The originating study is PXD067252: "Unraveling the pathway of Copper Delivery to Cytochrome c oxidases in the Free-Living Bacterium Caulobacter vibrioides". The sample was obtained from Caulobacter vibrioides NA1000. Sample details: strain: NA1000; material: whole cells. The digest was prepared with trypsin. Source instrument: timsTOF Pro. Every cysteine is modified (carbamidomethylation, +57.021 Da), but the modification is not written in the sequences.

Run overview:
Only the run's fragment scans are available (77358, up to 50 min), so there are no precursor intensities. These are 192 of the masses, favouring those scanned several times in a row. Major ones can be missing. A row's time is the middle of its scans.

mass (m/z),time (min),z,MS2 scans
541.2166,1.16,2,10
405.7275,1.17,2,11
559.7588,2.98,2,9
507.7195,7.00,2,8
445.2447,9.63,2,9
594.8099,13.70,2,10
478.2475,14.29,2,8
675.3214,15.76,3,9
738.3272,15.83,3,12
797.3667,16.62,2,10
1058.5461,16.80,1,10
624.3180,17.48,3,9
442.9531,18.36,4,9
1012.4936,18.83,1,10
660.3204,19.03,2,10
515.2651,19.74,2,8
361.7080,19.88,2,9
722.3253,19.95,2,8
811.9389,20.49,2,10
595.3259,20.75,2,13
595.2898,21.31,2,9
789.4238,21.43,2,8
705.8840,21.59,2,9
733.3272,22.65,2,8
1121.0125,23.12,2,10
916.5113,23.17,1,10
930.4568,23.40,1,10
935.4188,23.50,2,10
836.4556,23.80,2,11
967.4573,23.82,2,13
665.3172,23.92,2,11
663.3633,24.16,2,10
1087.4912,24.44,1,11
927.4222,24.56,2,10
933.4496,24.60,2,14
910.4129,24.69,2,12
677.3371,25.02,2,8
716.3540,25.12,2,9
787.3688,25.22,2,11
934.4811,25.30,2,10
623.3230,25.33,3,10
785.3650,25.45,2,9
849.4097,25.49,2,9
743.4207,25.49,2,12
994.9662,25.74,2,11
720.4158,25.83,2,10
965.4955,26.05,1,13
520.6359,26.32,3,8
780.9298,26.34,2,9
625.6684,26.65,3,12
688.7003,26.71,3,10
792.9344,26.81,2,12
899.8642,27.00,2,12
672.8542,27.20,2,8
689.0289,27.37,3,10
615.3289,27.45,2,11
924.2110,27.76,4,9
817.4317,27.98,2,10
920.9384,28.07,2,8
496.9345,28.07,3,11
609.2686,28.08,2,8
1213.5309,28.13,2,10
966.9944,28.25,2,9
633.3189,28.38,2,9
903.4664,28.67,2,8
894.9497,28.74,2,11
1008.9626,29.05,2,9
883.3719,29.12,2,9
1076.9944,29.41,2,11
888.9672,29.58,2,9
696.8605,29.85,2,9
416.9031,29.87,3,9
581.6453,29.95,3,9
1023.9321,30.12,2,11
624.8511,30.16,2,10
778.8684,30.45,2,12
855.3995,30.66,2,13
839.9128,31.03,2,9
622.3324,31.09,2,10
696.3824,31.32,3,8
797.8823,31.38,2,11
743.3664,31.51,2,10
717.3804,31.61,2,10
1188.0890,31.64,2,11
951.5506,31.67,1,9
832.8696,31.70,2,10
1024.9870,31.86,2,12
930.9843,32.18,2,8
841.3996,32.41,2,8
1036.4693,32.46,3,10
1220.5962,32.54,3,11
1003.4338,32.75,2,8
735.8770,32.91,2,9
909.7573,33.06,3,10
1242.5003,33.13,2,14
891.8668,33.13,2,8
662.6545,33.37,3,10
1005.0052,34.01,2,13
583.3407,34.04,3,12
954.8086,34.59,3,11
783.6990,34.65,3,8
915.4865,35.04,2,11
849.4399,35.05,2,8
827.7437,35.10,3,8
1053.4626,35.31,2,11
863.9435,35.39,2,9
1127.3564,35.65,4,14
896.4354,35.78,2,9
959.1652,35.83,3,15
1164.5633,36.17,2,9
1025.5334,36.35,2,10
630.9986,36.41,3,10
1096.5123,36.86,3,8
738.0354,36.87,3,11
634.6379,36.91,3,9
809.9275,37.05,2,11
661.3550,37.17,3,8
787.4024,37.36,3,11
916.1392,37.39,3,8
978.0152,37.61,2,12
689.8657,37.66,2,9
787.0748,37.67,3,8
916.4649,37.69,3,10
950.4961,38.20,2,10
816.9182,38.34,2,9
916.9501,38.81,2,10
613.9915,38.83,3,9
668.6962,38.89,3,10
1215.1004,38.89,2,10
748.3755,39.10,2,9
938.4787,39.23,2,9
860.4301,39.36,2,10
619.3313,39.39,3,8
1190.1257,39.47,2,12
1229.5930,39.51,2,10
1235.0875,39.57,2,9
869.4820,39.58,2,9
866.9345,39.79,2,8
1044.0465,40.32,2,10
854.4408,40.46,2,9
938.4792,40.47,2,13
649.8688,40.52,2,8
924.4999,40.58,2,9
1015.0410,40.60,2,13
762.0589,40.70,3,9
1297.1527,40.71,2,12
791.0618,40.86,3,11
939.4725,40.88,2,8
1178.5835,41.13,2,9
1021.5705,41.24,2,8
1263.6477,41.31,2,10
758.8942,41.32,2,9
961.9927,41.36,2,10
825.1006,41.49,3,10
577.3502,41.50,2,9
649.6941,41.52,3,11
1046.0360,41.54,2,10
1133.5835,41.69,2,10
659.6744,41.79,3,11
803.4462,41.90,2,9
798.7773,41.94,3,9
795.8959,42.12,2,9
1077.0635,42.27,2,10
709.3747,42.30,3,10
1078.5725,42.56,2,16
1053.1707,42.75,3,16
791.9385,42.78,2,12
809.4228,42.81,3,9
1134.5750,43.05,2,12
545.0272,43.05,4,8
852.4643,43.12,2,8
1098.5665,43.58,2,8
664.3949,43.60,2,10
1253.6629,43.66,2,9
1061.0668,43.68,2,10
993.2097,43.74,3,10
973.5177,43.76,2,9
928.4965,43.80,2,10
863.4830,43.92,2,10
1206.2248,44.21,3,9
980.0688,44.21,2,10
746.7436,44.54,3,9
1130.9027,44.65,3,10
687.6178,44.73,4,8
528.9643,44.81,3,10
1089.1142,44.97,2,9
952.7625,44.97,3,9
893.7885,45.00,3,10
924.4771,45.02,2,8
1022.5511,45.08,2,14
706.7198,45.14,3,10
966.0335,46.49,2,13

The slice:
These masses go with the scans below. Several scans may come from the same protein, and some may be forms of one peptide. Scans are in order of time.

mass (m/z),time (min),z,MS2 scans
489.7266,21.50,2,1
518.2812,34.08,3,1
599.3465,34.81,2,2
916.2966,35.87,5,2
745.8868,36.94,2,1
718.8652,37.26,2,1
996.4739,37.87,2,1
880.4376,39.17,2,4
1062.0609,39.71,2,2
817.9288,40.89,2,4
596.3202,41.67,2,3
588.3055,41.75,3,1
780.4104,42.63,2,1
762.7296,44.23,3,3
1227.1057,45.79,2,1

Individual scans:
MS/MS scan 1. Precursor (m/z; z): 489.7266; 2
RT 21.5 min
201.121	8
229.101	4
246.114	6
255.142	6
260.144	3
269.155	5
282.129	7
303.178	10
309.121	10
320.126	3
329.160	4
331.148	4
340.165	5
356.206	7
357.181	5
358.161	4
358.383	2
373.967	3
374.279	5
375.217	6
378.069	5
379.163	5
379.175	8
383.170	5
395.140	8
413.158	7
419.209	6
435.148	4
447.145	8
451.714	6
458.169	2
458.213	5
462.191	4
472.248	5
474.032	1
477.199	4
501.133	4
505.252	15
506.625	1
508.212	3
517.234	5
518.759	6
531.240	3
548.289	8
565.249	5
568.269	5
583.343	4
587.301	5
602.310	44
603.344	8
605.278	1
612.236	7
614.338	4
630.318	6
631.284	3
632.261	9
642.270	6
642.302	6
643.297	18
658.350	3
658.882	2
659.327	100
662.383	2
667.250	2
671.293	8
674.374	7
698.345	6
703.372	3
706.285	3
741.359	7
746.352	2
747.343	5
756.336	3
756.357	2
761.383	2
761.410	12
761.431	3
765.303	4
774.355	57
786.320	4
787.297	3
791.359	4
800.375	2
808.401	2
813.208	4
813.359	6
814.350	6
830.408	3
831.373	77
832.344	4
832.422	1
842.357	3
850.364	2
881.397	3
Ions assigned:
ion	m/z
y4	505.252
y5 +P	602.310
y6 +G	659.327
y7 +D	774.355
y8 +G	831.373
b3 +FGD	320.126
y3-NH3	357.181
y6-NH3	642.302
y7-H2O	756.336
y7-NH3 2+	379.163
y8-H2O	813.359
y8-NH3	814.350
b8-H2O	786.320
b8-NH3	787.297
PM internal	229.101
Match: FGDGPMQAR
Confidence: 99%
Next best: none close
From: Translocation and assembly module TamB C-terminal domain-containing protein (CCNA_01676, A0A0H3C8I6)

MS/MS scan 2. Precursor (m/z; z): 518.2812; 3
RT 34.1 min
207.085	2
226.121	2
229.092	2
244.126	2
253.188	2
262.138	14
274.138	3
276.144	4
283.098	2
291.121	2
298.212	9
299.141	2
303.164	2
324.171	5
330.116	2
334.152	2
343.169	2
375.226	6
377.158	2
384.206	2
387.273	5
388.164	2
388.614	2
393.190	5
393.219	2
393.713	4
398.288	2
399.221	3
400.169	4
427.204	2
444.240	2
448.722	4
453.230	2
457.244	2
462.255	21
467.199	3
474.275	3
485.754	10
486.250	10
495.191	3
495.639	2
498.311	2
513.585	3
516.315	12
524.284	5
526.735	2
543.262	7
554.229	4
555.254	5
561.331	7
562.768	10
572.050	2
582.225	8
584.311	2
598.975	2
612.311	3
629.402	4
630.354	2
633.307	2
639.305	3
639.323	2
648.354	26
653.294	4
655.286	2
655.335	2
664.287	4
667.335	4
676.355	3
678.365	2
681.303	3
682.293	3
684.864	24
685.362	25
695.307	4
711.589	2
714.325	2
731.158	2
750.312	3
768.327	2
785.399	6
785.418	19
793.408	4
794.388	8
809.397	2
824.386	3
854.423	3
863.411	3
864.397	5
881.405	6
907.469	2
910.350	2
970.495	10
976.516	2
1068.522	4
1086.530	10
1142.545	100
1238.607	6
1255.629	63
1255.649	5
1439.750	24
Ions assigned:
ion	m/z
y2 +DK	262.138
y3 +L	375.226
y4 +S	462.255
y5 +V	561.331
y6 +S	648.354
y7 +H	785.418
y8 2+ +Q	457.244
y9 +G	970.495
y9 2+	485.754
y10 2+ +D	543.262
y11 +G	1142.545
y12 +L	1255.629
y13 2+ +L	684.864
y14 +A	1439.750
b3 +LAL	298.212
y2-H2O	244.126
y4-H2O	444.240
y6-H2O	630.354
y7-H2O 2+	384.206
y8-NH3 2+	448.722
y11-H2O 2+	562.768
y12-NH3	1238.607
y13-NH3 2+	676.355
SVS internal	274.138
LLGD internal	399.221
y13 2+ 13C	685.362
Match: LALLGDGQHSVSLDK
Confidence: 99%
Next best: none close
From: L-serine dehydratase (CCNA_03206, A0A0H3CB11)

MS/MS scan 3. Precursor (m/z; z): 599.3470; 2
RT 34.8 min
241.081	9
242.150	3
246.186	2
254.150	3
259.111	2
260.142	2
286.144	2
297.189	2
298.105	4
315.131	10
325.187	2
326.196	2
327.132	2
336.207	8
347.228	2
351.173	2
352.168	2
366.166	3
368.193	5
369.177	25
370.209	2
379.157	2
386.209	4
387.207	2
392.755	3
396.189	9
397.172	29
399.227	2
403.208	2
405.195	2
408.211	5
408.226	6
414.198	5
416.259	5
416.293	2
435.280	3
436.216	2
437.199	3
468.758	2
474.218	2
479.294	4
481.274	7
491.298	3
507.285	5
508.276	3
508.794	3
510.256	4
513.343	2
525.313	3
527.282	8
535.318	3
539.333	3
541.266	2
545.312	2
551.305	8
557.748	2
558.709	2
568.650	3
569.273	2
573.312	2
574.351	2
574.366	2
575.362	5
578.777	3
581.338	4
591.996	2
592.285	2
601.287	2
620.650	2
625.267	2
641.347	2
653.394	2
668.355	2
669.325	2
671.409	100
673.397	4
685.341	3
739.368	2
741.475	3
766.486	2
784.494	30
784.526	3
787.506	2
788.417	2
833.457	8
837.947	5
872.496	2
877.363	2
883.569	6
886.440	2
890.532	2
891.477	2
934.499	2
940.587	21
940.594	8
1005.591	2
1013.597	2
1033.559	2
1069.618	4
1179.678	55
Ions assigned:
ion	m/z
y3 +TVK	347.228
y6 +GGL	574.351
y7 +P	671.409
y7 2+	336.207
y8 +L	784.494
y8 2+	392.755
y9 +V	883.569
y10 +G	940.587
y11 +E	1069.618
y11 2+	535.318
b3 +QEG	315.131
b4 +V	414.198
b5 +L	527.282
y7-H2O	653.394
y8-H2O	766.486
b2-NH3	241.081
b3-NH3	298.105
b4-H2O	396.189
b4-NH3	397.172
b5-NH3	510.256
b9-H2O	833.457
b10-H2O	934.499
b11-H2O	1033.559
LPGG internal	325.187
Match: QEGVLPGGLTVK
Confidence: 99%
Next best: none close
From: L-serine dehydratase (CCNA_03206, A0A0H3CB11)

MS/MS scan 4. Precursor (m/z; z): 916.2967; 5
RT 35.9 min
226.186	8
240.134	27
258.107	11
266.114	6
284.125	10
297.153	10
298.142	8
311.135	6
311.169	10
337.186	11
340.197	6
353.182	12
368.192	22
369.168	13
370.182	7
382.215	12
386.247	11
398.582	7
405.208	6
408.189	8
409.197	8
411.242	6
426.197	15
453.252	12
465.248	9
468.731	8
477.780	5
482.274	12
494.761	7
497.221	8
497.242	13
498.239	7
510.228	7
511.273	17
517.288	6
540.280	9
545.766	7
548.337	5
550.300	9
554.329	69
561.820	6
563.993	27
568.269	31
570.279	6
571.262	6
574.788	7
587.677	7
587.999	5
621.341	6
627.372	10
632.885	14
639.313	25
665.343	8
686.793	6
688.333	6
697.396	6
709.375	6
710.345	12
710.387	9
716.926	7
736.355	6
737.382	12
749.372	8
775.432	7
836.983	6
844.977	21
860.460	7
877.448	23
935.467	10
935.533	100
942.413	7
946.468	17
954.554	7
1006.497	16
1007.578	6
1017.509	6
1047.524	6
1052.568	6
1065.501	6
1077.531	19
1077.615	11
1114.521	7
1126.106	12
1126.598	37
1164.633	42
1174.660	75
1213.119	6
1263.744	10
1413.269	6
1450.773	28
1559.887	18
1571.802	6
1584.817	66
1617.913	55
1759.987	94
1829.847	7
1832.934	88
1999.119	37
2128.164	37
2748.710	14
Ions assigned: nothing assigned
Match: no reliable match

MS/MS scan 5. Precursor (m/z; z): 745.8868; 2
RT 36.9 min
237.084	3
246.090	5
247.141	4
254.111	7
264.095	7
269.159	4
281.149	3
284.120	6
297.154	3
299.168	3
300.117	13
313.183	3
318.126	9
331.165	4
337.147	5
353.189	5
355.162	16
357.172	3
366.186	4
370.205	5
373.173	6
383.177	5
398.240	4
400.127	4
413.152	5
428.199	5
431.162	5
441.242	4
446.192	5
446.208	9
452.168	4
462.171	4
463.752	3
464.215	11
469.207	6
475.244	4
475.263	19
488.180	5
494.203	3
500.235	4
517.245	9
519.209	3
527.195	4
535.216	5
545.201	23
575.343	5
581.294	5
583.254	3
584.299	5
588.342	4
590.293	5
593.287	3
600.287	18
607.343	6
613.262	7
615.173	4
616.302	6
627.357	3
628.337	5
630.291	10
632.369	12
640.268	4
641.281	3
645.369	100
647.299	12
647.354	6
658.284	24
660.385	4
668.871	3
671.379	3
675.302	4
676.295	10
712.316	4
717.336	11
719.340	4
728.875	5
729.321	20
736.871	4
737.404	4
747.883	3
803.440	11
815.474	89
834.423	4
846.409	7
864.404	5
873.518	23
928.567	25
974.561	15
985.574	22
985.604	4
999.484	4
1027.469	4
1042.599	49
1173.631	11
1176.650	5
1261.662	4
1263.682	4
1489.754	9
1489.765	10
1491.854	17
Ions assigned:
ion	m/z
y4	475.263
y5 +L	588.342
y6 +G	645.369
y8 +AV	815.474
y9 +L	928.567
y10 +G	985.574
y11 +G	1042.599
y12 +M	1173.631
b3 +ETS	318.126
b7	676.295
b9 +AV	846.409
y6-H2O	627.357
y6-NH3	628.337
b3-H2O	300.117
b4-H2O	431.162
b5-H2O	488.180
b6-H2O	545.201
b7-H2O	658.284
b8-H2O	729.321
parent-H2O 2+	736.871
MGG internal	246.090
GGLA internal	299.168
Match: ETSMGGLAVGLSVNR
Confidence: 99%
Next best: none close
From: L-serine dehydratase (CCNA_03206, A0A0H3CB11)

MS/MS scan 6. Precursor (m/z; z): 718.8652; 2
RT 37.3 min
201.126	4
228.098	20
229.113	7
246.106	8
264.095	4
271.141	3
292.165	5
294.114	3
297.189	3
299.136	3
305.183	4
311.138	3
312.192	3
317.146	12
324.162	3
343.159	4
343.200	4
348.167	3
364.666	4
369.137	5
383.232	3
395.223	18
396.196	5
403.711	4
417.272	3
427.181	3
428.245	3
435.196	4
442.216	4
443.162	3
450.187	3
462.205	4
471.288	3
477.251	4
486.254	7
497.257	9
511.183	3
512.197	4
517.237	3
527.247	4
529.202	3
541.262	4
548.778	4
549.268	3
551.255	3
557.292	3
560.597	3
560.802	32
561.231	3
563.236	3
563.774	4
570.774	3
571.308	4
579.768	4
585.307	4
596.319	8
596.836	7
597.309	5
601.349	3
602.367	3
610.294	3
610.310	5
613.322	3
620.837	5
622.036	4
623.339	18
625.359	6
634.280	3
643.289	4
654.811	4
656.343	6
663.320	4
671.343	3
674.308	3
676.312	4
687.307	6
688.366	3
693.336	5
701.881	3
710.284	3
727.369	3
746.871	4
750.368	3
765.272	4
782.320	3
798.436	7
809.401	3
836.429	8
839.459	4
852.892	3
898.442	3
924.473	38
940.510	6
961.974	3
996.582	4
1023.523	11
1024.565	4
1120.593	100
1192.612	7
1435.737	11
Ions assigned:
ion	m/z
y3 +TFK	395.223
y5 +LD	623.339
y8 +SVD	924.473
y9 +V	1023.523
y10 +P	1120.593
y10 2+	560.802
y11 2+ +A	596.319
b3 +SSA	246.106
b4 +A	317.146
b3-H2O	228.098
b4-H2O	299.136
b5-H2O	396.196
PVSV internal	383.232
Match: SSAAPVSVDLDTFK
Confidence: 90%
Next best: none close
From: Translocation and assembly module TamB C-terminal domain-containing protein (CCNA_01676, A0A0H3C8I6)

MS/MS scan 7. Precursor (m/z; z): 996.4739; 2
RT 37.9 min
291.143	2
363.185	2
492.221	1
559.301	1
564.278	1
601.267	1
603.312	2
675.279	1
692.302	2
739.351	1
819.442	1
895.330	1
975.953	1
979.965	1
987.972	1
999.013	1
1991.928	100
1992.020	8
Ions assigned:
ion	m/z
y3 +MGR	363.185
y4 +E	492.221
y6 +EA	692.302
y6-NH3	675.279
parent-NH3 2+	987.972
parent	1991.928
Match: TYFSIGGGFVRDEAEMGR
Confidence: 60%
Next best: none close
From: L-serine dehydratase (CCNA_03206, A0A0H3CB11), if the peptide is right

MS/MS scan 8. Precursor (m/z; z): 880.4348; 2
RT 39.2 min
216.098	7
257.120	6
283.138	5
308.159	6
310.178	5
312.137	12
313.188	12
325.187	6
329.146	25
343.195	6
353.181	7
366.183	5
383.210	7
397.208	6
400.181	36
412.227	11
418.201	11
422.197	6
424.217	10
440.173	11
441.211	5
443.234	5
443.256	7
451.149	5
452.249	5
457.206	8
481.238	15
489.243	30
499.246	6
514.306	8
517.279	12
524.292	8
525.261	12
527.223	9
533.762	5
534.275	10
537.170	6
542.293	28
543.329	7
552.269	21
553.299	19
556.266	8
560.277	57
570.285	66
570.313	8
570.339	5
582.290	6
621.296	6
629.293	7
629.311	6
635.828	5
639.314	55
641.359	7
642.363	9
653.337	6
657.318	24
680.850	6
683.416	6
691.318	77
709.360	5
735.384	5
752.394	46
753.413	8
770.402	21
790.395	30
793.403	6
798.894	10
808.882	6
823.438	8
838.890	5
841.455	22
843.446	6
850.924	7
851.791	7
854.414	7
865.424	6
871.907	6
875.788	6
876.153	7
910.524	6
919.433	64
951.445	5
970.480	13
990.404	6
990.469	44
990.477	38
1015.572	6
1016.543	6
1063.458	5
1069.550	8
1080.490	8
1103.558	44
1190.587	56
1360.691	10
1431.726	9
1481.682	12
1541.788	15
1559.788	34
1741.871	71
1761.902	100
Ions assigned:
ion	m/z
y3 +NER	418.201
y4 +A	489.243
y5 +A	560.277
y6 +M	691.318
y7 +V	790.395
y8 +E	919.433
y9 +A	990.469
y10 +I	1103.558
y10 2+	552.269
y11 +S	1190.587
y13 +GL	1360.691
y13 2+	680.850
y14 +A	1431.726
y15 +Q	1559.788
b3 +AEQ	329.146
b4 +A	400.181
b5 +G	457.206
b6 +L	570.285
b7 +S	657.318
b8 +I	770.402
b9 +A	841.455
b10 +E	970.480
b11 +V	1069.550
y15-H2O	1541.788
b5-NH3	440.173
b7-H2O	639.314
b8-H2O	752.394
b9-H2O	823.438
a6	542.293
parent-NH3 2+	871.907
Match: AEQAGLSIAEVMAANER
Confidence: 99%
Next best: none close
From: L-serine dehydratase (CCNA_03206, A0A0H3CB11)

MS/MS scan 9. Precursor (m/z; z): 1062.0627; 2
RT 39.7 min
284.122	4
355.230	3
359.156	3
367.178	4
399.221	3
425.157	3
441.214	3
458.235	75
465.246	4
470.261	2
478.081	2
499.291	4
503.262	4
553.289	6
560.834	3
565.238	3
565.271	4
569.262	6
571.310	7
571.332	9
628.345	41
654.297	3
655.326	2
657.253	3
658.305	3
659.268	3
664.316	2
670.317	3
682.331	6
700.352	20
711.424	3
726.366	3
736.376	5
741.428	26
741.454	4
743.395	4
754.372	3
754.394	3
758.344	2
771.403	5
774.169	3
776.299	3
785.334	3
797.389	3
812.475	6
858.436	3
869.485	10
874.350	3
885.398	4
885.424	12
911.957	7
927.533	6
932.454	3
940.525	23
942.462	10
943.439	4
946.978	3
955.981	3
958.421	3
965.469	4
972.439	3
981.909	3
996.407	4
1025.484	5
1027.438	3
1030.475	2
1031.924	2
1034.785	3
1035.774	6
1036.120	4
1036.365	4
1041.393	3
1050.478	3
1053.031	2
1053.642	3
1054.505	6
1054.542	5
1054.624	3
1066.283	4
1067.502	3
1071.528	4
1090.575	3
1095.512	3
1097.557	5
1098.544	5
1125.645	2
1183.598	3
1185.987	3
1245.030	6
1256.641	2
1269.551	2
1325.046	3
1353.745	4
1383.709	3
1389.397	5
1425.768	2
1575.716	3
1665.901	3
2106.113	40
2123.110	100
Ions assigned:
ion	m/z
y4	458.235
y6 +GL	628.345
y7 +L	741.428
y8 +A	812.475
y9 +G	869.485
y10 +A	940.525
y21 2+	955.981
b4	399.221
b5 +A	470.261
b6 +T	571.310
b7 +E	700.352
b8 +A	771.403
b9 +N	885.424
b10 +G	942.462
b13 +GAI	1183.598
b19	1665.901
y4-NH3	441.214
y20-NH3 2+	911.957
y21-H2O 2+	946.978
b6-H2O	553.289
b7-H2O	682.331
a8	743.395
parent	2123.110
PAD internal	284.122
ADAT internal	359.156
Match: LVADATEANGGAIAGALGLPADR
Confidence: 99%
Next best: none close
From: Translocation and assembly module TamB C-terminal domain-containing protein (CCNA_01676, A0A0H3C8I6)

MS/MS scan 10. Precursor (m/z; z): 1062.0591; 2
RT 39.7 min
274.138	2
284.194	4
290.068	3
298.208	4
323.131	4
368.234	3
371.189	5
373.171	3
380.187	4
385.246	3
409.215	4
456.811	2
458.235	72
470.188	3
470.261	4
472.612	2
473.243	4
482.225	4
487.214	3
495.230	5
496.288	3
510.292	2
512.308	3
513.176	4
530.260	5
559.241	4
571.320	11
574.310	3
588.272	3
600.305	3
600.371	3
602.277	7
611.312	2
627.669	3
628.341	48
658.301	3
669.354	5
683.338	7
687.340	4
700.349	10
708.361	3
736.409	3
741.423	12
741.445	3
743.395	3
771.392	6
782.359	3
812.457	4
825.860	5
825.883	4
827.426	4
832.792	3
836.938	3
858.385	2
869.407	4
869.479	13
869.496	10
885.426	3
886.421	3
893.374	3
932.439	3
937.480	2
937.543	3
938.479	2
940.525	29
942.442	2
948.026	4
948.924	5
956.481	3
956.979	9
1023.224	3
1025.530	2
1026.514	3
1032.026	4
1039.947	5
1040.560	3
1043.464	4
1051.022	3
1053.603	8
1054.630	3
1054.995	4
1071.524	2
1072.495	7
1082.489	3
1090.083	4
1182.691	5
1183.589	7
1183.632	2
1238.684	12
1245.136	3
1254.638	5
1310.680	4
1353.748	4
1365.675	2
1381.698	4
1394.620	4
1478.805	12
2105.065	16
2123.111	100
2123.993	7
Same precursor as scan 9 and at about the same time. Recurring here: that scan's b10, b13, y4, y6, y7, y8, y9 and y10.
Ions assigned:
ion	m/z
y4	458.235
y5 +L	571.320
y6 +G	628.341
y7 +L	741.423
y8 +A	812.457
y9 +G	869.479
y10 +A	940.525
y11 +I	1053.603
y14 +GGA	1238.684
y18 2+	827.426
b3 +LVA	284.194
b5 +DA	470.261
b7 +TE	700.349
b8 +A	771.392
b9 +N	885.426
b10 +G	942.442
b13 +GAI	1183.589
b14 +A	1254.638
y6-NH3	611.312
b16-NH3	1365.675
a8	743.395
parent	2123.111
ATEA internal	373.171
Match: LVADATEANGGAIAGALGLPADR
Confidence: 99%
Next best: none close
From: Translocation and assembly module TamB C-terminal domain-containing protein (CCNA_01676, A0A0H3C8I6)

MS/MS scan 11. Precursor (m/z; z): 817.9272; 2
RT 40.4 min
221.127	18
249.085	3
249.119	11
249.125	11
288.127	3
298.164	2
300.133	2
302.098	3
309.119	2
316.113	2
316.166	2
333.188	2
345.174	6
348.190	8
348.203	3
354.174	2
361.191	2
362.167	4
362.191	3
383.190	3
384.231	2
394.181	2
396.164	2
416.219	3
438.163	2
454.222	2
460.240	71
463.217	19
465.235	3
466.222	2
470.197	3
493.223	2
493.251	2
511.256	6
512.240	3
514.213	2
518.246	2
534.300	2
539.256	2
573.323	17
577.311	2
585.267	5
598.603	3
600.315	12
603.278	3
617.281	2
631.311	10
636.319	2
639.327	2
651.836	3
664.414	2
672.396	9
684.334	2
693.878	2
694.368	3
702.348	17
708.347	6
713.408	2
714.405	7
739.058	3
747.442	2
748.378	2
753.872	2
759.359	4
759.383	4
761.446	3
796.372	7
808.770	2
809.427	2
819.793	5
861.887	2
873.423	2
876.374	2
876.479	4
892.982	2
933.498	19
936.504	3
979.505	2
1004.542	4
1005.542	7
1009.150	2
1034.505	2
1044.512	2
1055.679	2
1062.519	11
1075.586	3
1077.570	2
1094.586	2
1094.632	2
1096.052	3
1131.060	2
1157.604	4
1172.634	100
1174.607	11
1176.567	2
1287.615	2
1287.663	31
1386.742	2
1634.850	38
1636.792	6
Ions assigned:
ion	m/z
y4	460.240
y5 +L	573.323
y6 +V	672.396
y8 +GF	876.479
y9 +G	933.498
y10 +A	1004.542
y11 +A	1075.586
y12 +P	1172.634
y13 +D	1287.663
y14 +V	1386.742
y14 2+	693.878
b2 +TF	249.125
b3 +V	348.190
b4 +D	463.217
b6 +PA	631.311
b7 +A	702.348
b8 +G	759.359
b11 +GFV	1062.519
y3-H2O	345.174
b7-H2O	684.334
b11-H2O	1044.512
b12-H2O	1157.604
a2	221.127
parent-NH3 2+	809.427
parent	1634.850
Match: TFVDPAAGGFVLPESK
Confidence: 99%
Next best: none close
From: Prolyl endopeptidase family (CCNA_03801, A0A0H3CCK4)

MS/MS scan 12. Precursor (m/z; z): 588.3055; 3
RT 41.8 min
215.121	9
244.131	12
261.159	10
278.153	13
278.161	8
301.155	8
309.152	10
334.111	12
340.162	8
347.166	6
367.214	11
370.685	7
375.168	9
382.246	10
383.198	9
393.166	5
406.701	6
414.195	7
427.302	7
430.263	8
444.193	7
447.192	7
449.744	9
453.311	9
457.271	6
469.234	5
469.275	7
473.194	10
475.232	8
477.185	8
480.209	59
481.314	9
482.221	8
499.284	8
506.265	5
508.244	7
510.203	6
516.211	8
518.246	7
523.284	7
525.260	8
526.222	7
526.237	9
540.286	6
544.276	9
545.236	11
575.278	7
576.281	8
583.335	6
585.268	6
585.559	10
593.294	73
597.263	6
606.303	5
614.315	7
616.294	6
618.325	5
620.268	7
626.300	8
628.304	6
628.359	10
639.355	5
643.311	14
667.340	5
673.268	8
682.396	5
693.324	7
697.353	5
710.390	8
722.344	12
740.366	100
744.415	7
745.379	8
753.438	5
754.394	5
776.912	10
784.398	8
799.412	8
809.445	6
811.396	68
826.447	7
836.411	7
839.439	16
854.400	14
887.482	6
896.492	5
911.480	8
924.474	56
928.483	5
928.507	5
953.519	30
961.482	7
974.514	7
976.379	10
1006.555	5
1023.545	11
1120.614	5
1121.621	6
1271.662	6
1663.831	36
Ions assigned:
ion	m/z
y2 +MK	278.153
y4 +SD	480.209
y5 +L	593.294
y7 +VF	839.439
y10 +PAL	1120.614
y16	1663.831
b7	643.311
b8 +P	740.366
b8 2+	370.685
b9 +A	811.396
b10 +L	924.474
b11 +V	1023.545
y3-H2O	375.168
y5-H2O	575.278
y5-NH3	576.281
b8-H2O	722.344
a3	244.131
FL internal	261.159
LSDM internal	447.192
y10 13C	1121.621
Match: VDGGDKAPALVFLSDMK
Confidence: 99%
Next best: none close
From: glutathione-specific gamma-glutamylcyclotransferase (CCNA_02303, A0A0H3CAC2)

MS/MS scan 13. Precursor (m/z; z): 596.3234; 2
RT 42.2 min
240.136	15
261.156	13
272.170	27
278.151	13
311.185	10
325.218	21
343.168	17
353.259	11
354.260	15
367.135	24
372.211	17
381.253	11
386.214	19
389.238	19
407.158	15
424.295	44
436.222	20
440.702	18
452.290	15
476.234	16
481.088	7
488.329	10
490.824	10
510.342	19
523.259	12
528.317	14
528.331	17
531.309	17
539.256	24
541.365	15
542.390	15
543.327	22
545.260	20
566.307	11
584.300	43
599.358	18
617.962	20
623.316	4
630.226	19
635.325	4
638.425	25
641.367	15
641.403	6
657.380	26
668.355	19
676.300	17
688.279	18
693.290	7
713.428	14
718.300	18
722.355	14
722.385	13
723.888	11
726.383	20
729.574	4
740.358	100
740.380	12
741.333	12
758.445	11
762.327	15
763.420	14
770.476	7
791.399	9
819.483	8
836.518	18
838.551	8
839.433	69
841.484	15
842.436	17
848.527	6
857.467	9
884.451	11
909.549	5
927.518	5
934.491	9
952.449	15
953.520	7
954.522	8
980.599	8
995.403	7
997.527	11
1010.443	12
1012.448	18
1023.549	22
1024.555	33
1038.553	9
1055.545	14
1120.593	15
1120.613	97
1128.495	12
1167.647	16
Relative to scan 12, this peptide measures about 571.26 Da lighter. Shared peaks include scan 12's y2, y7 and y10. Moved by the same mass: that scan's b9 to 240.136 (b3 here), b11 to 452.290 (b5 here).
Ions assigned:
ion	m/z
y2 +MK	278.151
y6	740.358
y7 +V	839.433
y9 +AL	1023.549
y10 +P	1120.613
b3 +APA	240.136
b5 +LV	452.290
b6 +F	599.358
y6-H2O	722.355
y8-H2O	934.491
a5	424.295
PALV internal	381.253
PALVF internal	528.317
PALVFL internal	641.403
Match: APALVFLSDMK
Confidence: 99%
Next best: none close
From: glutathione-specific gamma-glutamylcyclotransferase (CCNA_02303, A0A0H3CAC2)

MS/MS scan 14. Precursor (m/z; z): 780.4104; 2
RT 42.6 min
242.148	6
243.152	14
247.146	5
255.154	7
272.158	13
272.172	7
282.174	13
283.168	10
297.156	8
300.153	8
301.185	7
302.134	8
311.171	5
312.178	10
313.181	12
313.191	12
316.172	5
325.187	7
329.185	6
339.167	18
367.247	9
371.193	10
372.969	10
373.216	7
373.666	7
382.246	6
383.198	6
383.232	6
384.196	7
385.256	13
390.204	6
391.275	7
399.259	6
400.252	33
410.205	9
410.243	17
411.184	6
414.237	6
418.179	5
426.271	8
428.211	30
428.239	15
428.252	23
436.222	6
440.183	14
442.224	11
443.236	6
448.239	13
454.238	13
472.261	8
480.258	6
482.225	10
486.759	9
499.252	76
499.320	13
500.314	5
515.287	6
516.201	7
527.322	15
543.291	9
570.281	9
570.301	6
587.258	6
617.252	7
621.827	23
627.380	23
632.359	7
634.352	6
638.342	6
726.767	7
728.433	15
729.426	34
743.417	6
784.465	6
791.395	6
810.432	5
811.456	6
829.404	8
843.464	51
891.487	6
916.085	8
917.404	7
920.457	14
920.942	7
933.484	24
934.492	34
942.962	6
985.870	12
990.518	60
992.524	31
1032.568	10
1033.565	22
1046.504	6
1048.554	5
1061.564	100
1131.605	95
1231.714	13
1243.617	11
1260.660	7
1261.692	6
Ions assigned:
ion	m/z
y2 +PR	272.172
y3 +L	385.256
y5 +IE	627.380
y6 +T	728.433
y7 +D	843.464
y8 +F	990.518
y9 +A	1061.564
y11 +QA	1260.660
b3 +ADL	300.153
b4 +Q	428.211
b5 +A	499.252
b6 +A	570.281
b10	1046.504
y3-H2O	367.247
y8-H2O 2+	486.759
y11-NH3	1243.617
y11-H2O 2+	621.827
b4-H2O	410.205
b4-NH3	411.184
b5-NH3	482.225
a3	272.158
Match: ADLQAAFDTIELPR
Confidence: 99%
Next best: none close
From: Translocation and assembly module TamB C-terminal domain-containing protein (CCNA_01676, A0A0H3C8I6)

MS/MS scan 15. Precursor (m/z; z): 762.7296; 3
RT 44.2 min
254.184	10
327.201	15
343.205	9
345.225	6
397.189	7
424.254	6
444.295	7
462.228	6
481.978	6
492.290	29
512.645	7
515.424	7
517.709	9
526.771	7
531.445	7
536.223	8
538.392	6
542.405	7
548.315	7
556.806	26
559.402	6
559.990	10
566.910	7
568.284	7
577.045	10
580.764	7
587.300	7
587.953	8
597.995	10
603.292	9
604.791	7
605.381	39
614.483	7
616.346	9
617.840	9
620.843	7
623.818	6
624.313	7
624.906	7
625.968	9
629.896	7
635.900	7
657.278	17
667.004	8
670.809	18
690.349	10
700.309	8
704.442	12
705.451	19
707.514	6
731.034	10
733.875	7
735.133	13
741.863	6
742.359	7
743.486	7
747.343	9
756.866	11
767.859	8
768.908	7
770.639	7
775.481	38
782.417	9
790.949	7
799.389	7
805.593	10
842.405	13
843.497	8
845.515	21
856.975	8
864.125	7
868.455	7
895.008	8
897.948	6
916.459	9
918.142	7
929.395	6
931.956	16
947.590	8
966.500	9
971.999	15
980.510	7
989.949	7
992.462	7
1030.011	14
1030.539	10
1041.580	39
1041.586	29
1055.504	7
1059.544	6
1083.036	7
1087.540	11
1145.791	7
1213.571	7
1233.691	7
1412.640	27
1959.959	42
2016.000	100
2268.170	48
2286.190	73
Ions assigned:
ion	m/z
y3 +IGR	345.225
y4 +F	492.290
y5 +L	605.381
y6 +V	704.442
y7 +A	775.481
y18 2+	931.956
y19 +P	1959.959
y19 2+	980.510
b4	327.201
b5 +P	424.254
b10 2+	462.228
b13 2+ +MGP	604.791
b19 2+	897.948
b16-H2O 2+	747.343
Match: LGVGPSSSHTMGPMTAAVLFIGR
Confidence: 90%
Next best: none close
From: L-serine dehydratase (CCNA_03206, A0A0H3CB11)

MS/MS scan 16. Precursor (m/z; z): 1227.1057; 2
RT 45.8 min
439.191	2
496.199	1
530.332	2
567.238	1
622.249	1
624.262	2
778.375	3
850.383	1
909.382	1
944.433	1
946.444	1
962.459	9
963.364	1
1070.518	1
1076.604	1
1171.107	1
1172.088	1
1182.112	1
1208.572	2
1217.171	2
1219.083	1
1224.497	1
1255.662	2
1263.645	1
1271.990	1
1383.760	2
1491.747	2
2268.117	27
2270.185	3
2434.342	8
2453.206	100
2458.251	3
Ions assigned:
ion	m/z
y4	530.332
y13	1491.747
y21	2268.117
b6	624.262
b10	962.459
parent	2453.206
PDEGPA internal	567.238
Match: NAPPDEGPAIPFPFESAADLLER
Confidence: 60%
Next best: none close
From: L-serine dehydratase (CCNA_03206, A0A0H3CB11), if the peptide is right

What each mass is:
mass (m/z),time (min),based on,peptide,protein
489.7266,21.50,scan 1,FGDGPMQAR,Translocation and assembly module TamB C-terminal domain-containing protein (A0A0H3C8I6)
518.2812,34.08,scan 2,LALLGDGQHSVSLDK,L-serine dehydratase (A0A0H3CB11)
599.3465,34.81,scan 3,QEGVLPGGLTVK,L-serine dehydratase (A0A0H3CB11)
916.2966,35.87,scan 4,unlabelled,-
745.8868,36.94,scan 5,ETSMGGLAVGLSVNR,L-serine dehydratase (A0A0H3CB11)
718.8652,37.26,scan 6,SSAAPVSVDLDTFK,Translocation and assembly module TamB C-terminal domain-containing protein (A0A0H3C8I6)
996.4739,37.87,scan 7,TYFSIGGGFVRDEAEMGR (uncertain),"L-serine dehydratase (A0A0H3CB11), if the peptide is right"
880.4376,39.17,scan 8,AEQAGLSIAEVMAANER,L-serine dehydratase (A0A0H3CB11)
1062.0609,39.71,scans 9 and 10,LVADATEANGGAIAGALGLPADR,Translocation and assembly module TamB C-terminal domain-containing protein (A0A0H3C8I6)
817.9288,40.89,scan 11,TFVDPAAGGFVLPESK,Prolyl endopeptidase family (A0A0H3CCK4)
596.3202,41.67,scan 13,APALVFLSDMK,glutathione-specific gamma-glutamylcyclotransferase (A0A0H3CAC2)
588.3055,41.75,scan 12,VDGGDKAPALVFLSDMK,glutathione-specific gamma-glutamylcyclotransferase (A0A0H3CAC2)
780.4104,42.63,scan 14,ADLQAAFDTIELPR,Translocation and assembly module TamB C-terminal domain-containing protein (A0A0H3C8I6)
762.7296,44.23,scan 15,LGVGPSSSHTMGPMTAAVLFIGR,L-serine dehydratase (A0A0H3CB11)
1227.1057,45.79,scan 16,NAPPDEGPAIPFPFESAADLLER (uncertain),"L-serine dehydratase (A0A0H3CB11), if the peptide is right"

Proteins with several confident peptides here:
- Scans 1, 6, 9, 10 and 14: 4 peptides of Translocation and assembly module TamB C-terminal domain-containing protein (CCNA_01676, A0A0H3C8I6). These scans cover residues 130-143, 203-225, 607-620 and 814-822 of its 1373 residues.
- Scans 2, 3, 5, 8 and 15: 5 peptides of L-serine dehydratase (CCNA_03206, A0A0H3CB11). These scans cover residues 11-33, 185-201, 230-241, 413-427 and 445-459 of its 462 residues. Scans 7 and 16 may belong here too.
- Scans 12 and 13: 2 peptides of glutathione-specific gamma-glutamylcyclotransferase (CCNA_02303, A0A0H3CAC2). These scans cover residues 104-120 of its 181 residues.